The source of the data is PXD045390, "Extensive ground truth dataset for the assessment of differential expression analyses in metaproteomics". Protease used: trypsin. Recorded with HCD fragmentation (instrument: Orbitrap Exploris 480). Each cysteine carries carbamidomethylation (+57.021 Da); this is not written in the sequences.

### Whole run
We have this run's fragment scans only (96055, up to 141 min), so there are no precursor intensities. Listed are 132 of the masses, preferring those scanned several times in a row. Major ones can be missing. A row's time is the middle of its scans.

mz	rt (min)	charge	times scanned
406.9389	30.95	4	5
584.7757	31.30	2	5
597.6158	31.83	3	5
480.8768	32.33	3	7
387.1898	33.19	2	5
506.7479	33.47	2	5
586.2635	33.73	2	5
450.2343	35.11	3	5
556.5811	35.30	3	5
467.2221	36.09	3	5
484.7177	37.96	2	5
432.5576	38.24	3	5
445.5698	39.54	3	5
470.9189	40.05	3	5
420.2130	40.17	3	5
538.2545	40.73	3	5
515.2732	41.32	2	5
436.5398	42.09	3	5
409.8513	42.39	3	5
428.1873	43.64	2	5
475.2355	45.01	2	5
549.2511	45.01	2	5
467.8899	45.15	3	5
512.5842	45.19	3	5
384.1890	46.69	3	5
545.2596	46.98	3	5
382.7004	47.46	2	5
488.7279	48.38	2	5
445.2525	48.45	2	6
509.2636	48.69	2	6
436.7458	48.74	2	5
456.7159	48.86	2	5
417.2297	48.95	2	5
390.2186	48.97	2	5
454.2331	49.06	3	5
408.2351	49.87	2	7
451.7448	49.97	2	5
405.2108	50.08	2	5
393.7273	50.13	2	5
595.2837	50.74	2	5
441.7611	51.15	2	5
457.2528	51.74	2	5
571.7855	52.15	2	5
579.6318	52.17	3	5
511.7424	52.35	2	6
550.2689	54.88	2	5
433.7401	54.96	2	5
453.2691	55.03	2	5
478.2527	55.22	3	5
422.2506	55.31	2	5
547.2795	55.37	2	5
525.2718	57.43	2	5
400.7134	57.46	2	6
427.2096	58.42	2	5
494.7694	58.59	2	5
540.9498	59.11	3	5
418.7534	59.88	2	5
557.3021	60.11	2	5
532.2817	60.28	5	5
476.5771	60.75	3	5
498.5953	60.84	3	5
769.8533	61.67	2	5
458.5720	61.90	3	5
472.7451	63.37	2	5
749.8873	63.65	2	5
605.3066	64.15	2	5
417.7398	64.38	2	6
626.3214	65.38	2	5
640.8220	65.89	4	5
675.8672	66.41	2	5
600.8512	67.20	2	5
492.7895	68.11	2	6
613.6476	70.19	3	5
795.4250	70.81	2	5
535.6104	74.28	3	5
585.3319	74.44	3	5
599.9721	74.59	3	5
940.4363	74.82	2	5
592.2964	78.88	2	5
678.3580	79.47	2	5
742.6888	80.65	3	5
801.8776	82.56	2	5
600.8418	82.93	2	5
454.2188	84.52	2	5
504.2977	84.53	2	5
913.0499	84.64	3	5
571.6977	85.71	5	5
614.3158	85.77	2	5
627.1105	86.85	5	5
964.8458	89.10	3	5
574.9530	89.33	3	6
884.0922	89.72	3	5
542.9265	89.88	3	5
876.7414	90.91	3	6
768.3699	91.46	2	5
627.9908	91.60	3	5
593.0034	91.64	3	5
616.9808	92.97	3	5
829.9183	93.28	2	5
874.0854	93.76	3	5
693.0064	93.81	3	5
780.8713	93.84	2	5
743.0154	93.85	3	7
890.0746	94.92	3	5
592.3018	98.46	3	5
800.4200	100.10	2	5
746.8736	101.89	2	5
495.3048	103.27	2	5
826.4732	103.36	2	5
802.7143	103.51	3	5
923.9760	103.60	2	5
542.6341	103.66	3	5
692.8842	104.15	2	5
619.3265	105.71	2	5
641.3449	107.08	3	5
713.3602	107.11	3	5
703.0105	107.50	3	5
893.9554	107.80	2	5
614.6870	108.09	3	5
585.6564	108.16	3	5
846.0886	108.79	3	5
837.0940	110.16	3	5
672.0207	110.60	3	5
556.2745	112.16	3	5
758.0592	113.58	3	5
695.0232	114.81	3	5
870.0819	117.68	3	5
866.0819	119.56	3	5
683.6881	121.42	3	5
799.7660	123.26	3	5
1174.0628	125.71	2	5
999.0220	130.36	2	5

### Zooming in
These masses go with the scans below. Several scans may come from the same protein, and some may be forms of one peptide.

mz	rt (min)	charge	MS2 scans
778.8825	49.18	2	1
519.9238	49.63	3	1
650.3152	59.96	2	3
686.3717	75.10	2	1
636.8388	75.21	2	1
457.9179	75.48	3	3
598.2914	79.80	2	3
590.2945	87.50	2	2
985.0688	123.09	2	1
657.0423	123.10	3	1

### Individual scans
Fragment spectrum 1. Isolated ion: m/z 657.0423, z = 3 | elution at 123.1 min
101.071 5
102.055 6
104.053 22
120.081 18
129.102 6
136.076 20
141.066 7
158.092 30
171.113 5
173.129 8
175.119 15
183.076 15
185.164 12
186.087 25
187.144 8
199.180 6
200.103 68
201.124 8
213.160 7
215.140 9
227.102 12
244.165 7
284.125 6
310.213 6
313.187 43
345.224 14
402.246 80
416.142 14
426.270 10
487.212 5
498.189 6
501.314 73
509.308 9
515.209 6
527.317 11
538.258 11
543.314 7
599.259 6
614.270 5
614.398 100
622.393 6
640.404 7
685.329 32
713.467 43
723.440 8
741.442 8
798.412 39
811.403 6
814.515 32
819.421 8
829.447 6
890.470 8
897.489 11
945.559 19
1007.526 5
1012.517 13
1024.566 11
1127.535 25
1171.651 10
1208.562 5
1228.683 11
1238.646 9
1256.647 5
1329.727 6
Annotation: 175.119: y1, 345.224: y3, 402.246: y4, 501.314: y5, 614.398: y6, 713.467: y7, 814.515: y8, 945.559: y9, 1171.651: y11, 1329.727: y13, 200.103: b2, 313.187: b3, 426.270: b4, 527.317: b5, 640.404: b6, 741.442: b7, 1024.566: b10, 1256.647: b12, 158.092: y1-17, 183.076: b2-17, 509.308: b5-18, 622.393: b6-18, 723.440: b7-18, 1238.646: b12-18, 171.113: GL internal, 173.129: TV-28 internal, 185.164: VL-28 internal, 187.144: LT-28 internal, 201.124: TV internal, 213.160: VL internal, 215.140: LT internal, 227.102: PE internal, 284.125: GPE internal, 101.071: immonium Q, 102.055: immonium E, 104.053: immonium M
Best candidate: AQLLTLTGPEMTVLVGGLR
Conf.: almost certain
Close rivals: none

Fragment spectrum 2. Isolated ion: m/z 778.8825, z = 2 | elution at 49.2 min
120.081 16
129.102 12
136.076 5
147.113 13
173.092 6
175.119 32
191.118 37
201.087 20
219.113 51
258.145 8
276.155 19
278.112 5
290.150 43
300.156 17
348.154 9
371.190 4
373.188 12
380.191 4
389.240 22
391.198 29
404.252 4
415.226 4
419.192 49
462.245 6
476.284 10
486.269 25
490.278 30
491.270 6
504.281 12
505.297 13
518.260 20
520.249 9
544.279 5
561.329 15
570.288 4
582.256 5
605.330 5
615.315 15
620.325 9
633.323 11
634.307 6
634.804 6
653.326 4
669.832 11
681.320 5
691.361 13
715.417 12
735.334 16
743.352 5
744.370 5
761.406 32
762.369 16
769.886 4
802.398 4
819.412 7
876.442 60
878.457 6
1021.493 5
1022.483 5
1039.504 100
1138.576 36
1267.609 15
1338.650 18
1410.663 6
Annotation: 147.113: y1, 276.155: y2, 404.252: y3, 505.297: y4, 620.325: y5, 691.361: y6, 819.412: y7, 876.442: y8, 1039.504: y9, 1138.576: y10, 1267.609: y11, 634.307: y11^2+, 1338.650: y12, 669.832: y12^2+, 219.113: b2, 290.150: b3, 419.192: b4, 518.260: b5, 681.320: b6, 1410.663: b13, 129.102: y1-18, 258.145: y2-18, 802.398: y7-17, 1021.493: y9-18, 1022.483: y9-17, 191.118: a2, 391.198: a4, 653.326: a6, 173.092: AE-28 internal, 201.087: AE internal, 300.156: AEV internal, 348.154: FAE internal, 120.081: immonium F, 136.076: immonium Y, 634.804: y11^2+ isotope
Best candidate: AFAEVYGQADTKEK
Conf.: almost certain
Close rivals: none

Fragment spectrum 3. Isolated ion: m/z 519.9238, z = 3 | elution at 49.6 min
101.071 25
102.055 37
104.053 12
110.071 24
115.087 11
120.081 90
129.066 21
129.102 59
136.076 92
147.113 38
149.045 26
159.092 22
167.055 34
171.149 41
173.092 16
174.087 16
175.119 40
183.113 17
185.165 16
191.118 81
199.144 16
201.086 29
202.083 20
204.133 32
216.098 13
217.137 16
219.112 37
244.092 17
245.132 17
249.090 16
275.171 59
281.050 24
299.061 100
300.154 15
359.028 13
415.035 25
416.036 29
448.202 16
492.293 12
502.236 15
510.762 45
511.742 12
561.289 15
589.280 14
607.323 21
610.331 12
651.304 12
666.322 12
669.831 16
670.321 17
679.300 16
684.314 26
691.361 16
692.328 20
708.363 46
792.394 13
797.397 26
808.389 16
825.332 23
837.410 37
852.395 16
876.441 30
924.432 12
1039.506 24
Annotation: 147.113: y1, 691.361: y6, 876.441: y8, 1039.506: y9, 669.831: y12^2+, 219.112: b2, 129.102: y1-18, 511.742: y9-17^2+, 191.118: a2, 300.154: AEV internal, 101.071: immonium Q, 102.055: immonium E, 120.081: immonium F, 136.076: immonium Y
Best candidate: AFAEVYGQADTKEK via the M+1 peak
Conf.: more likely than not
Close rivals: none

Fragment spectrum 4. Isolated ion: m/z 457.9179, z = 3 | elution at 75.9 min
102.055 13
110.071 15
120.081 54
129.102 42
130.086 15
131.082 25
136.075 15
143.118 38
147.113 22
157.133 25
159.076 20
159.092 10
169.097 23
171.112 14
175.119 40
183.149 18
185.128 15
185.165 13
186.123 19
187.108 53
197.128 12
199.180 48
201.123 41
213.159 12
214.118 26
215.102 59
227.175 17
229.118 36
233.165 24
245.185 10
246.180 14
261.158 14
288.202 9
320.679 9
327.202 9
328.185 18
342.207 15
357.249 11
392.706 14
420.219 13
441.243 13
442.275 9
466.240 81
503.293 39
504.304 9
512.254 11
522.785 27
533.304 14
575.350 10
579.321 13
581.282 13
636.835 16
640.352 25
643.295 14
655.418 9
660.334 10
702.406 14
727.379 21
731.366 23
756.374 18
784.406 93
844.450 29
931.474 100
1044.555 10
Annotation: 175.119: y1, 288.202: y2, 503.293: y4, 640.352: y5, 320.679: y5^2+, 727.379: y6, 784.406: y7, 392.706: y7^2+, 931.474: y8, 466.240: y8^2+, 1044.555: y9, 522.785: y9^2+, 579.321: y10^2+, 636.835: y11^2+, 215.102: b2, 328.185: b3, 187.108: a2, 199.180: LI-28 internal, 201.123: DL-28 internal, 227.175: LI internal, 229.118: DL internal, 233.165: IF-28 internal, 261.158: IF internal, 110.071: immonium H, 120.081: immonium F
Best candidate: VDLIFGSHSQLR
Conf.: almost certain
Close rivals: none

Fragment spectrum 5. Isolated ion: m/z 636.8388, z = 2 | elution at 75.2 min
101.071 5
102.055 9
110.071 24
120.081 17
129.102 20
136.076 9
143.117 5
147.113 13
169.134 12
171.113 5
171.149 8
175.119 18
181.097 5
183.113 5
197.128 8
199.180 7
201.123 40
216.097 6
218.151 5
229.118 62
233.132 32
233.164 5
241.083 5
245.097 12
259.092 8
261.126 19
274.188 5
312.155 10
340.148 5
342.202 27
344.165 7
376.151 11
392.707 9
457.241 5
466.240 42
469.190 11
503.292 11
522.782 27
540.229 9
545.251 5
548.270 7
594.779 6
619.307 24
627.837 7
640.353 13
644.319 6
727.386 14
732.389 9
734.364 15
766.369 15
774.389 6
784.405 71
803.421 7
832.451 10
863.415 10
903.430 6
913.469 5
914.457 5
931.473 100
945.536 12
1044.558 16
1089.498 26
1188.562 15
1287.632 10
Compared with scan 4, this peptide measures about 99.07 Da lighter. Recurring here: that scan's y5, y6, y7, y7^2+, y8, y8^2+, y9 and y9^2+. Moved by the same mass: that scan's b3 to 229.118 (b2 here).
Annotation: 175.119: y1, 503.292: y4, 640.353: y5, 727.386: y6, 784.405: y7, 392.707: y7^2+, 931.473: y8, 466.240: y8^2+, 1044.558: y9, 522.782: y9^2+, 229.118: b2, 342.202: b3, 913.469: y8-18, 201.123: a2, 627.837: precursor-18^2+, 216.097: SQ internal, 101.071: immonium Q, 110.071: immonium H, 120.081: immonium F
Best candidate: DLIFGSHSQLR
Conf.: almost certain
Close rivals: none

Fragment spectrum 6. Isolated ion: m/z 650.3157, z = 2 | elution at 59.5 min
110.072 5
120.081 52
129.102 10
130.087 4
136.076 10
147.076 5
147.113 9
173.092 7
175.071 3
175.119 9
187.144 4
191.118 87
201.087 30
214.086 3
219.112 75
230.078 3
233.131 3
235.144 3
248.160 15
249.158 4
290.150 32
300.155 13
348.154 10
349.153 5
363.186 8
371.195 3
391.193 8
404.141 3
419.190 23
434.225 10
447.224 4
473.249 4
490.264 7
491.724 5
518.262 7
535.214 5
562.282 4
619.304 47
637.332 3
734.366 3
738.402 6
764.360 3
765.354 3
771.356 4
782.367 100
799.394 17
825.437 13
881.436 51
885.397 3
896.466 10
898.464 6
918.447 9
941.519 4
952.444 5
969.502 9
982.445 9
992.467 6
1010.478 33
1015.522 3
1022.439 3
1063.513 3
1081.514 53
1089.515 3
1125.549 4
Compared with scan 2, this peptide measures about 257.13 Da lighter. The peaks in common include that scan's b2, b3, b4, b5 and y1. Moved by the same mass: scan 2's y4 to 248.160 (y2 here), y5 to 363.186 (y3 here), y6 to 434.225 (y4 here), y7 to 562.282 (y5 here), y8 to 619.304 (y6 here).
Annotation: 147.113: y1, 248.160: y2, 363.186: y3, 434.225: y4, 562.282: y5, 619.304: y6, 782.367: y7, 881.436: y8, 1010.478: y9, 1081.514: y10, 219.112: b2, 290.150: b3, 419.190: b4, 518.262: b5, 129.102: y1-18, 130.087: y1-17, 764.360: y7-18, 992.467: y9-18, 1063.513: y10-18, 191.118: a2, 490.264: a5, 173.092: AE-28 internal, 201.087: AE internal, 300.155: AEV internal, 348.154: FAE internal, 349.153: YGQ internal, 447.224: FAEV internal, 120.081: immonium F, 136.076: immonium Y
Best candidate: AFAEVYGQADTK
Conf.: almost certain
Close rivals: none
Likely interfering peptide: RTDLSPEVAPNTYNAM(ox)R (3+), giving 175.119: y1, 799.394: b7, 898.464: b8, 969.502: b9, 982.445: y8

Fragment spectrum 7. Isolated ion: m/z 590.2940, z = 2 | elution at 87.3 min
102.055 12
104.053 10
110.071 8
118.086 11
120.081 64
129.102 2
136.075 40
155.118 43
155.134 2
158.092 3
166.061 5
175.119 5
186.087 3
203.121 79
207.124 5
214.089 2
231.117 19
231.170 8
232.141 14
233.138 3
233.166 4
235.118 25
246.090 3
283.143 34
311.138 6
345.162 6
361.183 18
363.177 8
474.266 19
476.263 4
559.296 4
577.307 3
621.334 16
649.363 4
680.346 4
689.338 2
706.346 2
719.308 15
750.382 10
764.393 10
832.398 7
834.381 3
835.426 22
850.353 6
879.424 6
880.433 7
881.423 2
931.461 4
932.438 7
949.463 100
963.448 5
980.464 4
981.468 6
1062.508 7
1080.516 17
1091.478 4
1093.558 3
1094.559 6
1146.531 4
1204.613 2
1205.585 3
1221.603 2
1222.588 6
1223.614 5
Annotation: 118.086: y1, 231.170: y2, 649.363: y5, 764.393: y6, 835.426: y7, 949.463: y8, 1080.516: y9, 231.117: b2, 345.162: b3, 834.381: b7, 1062.508: b9, 931.461: y8-18, 932.438: y8-17, 203.121: a2, 158.092: NA-28 internal, 186.087: NA internal, 246.090: MN internal, 104.053: immonium M, 120.081: immonium F
Best candidate: VMNADRFDLV
Conf.: about even
Close rivals: VMNADRFDIV (about even)
Mass alone cannot separate the I and L versions.
Likely interfering peptide: FYPHQLTEEFIEGR (3+), giving 175.119: y1, 232.141: y2, 311.138: b2, 361.183: y3, 474.266: y4, 621.334: y5, 750.382: y6, 879.424: y7, 980.464: y8, 1093.558: y9, 1221.603: y10

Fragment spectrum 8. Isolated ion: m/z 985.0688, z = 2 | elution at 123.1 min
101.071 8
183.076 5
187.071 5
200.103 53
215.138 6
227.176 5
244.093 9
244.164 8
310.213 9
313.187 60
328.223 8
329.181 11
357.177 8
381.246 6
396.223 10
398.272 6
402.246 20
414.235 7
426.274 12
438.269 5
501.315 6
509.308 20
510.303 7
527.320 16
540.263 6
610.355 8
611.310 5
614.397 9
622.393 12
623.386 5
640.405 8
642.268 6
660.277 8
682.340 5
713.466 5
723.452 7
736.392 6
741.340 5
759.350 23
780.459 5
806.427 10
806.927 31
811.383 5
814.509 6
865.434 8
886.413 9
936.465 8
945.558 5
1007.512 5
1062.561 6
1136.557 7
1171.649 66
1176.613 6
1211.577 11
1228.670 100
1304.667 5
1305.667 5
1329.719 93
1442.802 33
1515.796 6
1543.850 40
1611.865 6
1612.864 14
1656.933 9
Same neutral mass as scan 1, in a different charge state and at about the same time. Shared peaks include that scan's y4, y5, y6, y7, y8, y9, y11 and y13.
Annotation: 402.246: y4, 501.315: y5, 614.397: y6, 713.466: y7, 814.509: y8, 945.558: y9, 1171.649: y11, 1228.670: y12, 1329.719: y13, 1442.802: y14, 1543.850: y15, 1656.933: y16, 200.103: b2, 313.187: b3, 426.274: b4, 527.320: b5, 640.405: b6, 183.076: b2-17, 509.308: b5-18, 622.393: b6-18, 780.459: b8-18, 215.138: LT internal, 227.176: LL internal, 310.213: LLT-18 internal, 328.223: LLT internal, 101.071: immonium Q
Best candidate: AQLLTLTGPEMTVLVGGLR
Conf.: highly likely
Close rivals: none
Likely interfering peptide: DLGASSEVPVEPALEEAAEG (2+), giving 357.177: b4, 759.350: b8, 886.413: y9, 1211.577: y12

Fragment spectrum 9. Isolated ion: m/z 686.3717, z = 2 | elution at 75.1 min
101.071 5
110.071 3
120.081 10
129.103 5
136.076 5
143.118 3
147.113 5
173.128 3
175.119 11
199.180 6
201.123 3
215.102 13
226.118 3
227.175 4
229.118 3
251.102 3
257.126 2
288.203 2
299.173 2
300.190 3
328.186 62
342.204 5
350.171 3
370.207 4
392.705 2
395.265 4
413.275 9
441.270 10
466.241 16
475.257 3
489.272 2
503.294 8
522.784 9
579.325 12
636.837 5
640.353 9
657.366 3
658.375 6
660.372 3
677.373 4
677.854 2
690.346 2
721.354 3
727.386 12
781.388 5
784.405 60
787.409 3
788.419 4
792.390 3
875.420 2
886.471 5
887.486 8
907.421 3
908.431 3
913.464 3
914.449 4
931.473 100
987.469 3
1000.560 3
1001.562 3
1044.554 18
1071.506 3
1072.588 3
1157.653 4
The same neutral mass as scan 4, at another charge. The peaks in common include scan 4's y7, y7^2+, y8, y8^2+, y9, y9^2+, y10^2+ and y11^2+.
Annotation: 175.119: y1, 288.203: y2, 503.294: y4, 640.353: y5, 727.386: y6, 784.405: y7, 392.705: y7^2+, 931.473: y8, 466.241: y8^2+, 1044.554: y9, 522.784: y9^2+, 1157.653: y10, 579.325: y10^2+, 636.837: y11^2+, 215.102: b2, 328.186: b3, 441.270: b4, 913.464: y8-18, 914.449: y8-17, 300.190: a3, 413.275: a4, 677.373: precursor-18^2+, 677.854: precursor-17^2+, 199.180: LI-28 internal, 201.123: DL-28 internal, 227.175: LI internal, 229.118: DL internal, 342.204: DLI internal, 489.272: DLIF internal, 101.071: immonium Q, 110.071: immonium H, 120.081: immonium F
Best candidate: VDLIFGSHSQLR
Conf.: almost certain
Close rivals: none

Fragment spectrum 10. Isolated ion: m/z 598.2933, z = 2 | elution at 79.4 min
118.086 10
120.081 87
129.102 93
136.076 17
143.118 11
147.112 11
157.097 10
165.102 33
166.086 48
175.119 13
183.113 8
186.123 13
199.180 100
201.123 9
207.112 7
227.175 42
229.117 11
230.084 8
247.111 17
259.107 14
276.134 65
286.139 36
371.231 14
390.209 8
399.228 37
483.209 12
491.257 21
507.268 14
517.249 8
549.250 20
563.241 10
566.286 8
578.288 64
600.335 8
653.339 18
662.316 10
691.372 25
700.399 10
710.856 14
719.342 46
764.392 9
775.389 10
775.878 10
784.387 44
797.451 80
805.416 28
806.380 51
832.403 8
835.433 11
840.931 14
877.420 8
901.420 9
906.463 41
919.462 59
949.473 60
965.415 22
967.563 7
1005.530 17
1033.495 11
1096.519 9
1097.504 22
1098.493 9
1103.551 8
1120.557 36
Annotation: 118.086: y1, 764.392: y6, 835.433: y7, 949.473: y8, 1096.519: y9, 247.111: b2, 965.415: b8, 483.209: b8^2+, 183.113: b2-64, 901.420: b8-64, 120.081: immonium F
Best candidate: VM(ox)NADRFDLV
Conf.: about even
Close rivals: VM(ox)NADRFDIV (about even)
Mass alone cannot separate the I and L versions.
Likely interfering peptide: ILFDGKDVTNLSTQSR (3+), giving 175.119: y1, 227.175: b2, 390.209: y3, 491.257: y4, 578.288: y5, 691.372: y6, 805.416: y7, 906.463: y8, 1005.530: y9, 1120.557: y10

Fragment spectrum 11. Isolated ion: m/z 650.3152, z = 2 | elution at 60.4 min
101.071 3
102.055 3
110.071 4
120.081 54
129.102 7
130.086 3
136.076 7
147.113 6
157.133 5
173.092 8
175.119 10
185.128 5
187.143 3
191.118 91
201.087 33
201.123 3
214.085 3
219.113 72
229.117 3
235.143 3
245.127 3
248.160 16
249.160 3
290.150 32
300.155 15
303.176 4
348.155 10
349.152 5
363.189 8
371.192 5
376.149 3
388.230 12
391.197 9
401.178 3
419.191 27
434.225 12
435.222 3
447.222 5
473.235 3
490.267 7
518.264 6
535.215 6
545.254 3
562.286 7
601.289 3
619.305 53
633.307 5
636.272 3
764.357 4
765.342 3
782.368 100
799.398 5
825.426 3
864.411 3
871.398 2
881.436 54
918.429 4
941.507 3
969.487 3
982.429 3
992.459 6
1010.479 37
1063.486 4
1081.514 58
Same precursor as scan 6. Shared peaks include that scan's y3, y4, y5, y6, y7, y8, y9 and y10.
Annotation: 147.113: y1, 248.160: y2, 363.189: y3, 434.225: y4, 562.286: y5, 619.305: y6, 782.368: y7, 881.436: y8, 1010.479: y9, 1081.514: y10, 219.113: b2, 290.150: b3, 419.191: b4, 518.264: b5, 129.102: y1-18, 130.086: y1-17, 545.254: y5-17, 601.289: y6-18, 764.357: y7-18, 765.342: y7-17, 864.411: y8-17, 401.178: b4-18, 191.118: a2, 391.197: a4, 490.267: a5, 173.092: AE-28 internal, 201.087: AE internal, 201.123: EV-28 internal, 229.117: EV internal, 300.155: AEV internal, 348.155: FAE internal, 349.152: YGQ internal, 447.222: FAEV internal, 101.071: immonium Q, 102.055: immonium E, 120.081: immonium F, 136.076: immonium Y
Best candidate: AFAEVYGQADTK
Conf.: almost certain
Close rivals: none

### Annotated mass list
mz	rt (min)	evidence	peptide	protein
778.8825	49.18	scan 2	AFAEVYGQADTKEK	katG
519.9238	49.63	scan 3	AFAEVYGQADTKEK via the M+1 peak (uncertain)	katG, if the peptide is right
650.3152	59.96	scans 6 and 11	AFAEVYGQADTK	katG
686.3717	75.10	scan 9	VDLIFGSHSQLR	katG
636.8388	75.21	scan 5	DLIFGSHSQLR	katG
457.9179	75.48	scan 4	VDLIFGSHSQLR	katG
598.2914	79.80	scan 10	VM(ox)NADRFDLV (I or L uncertain)	katG
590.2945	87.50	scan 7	VMNADRFDLV (I or L uncertain)	katG
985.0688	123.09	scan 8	AQLLTLTGPEMTVLVGGLR	katG
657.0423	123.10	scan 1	AQLLTLTGPEMTVLVGGLR	katG

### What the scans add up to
- Scans 1, 2, 4, 5, 6, 7, 8, 9, 10 and 11: 6 peptides of Catalase-peroxidase (katG, Q1M498, Rhizobium johnstonii). These scans cover residues 601-619, 680-705 and 717-726 of its 726 residues. Scan 3 may belong here too.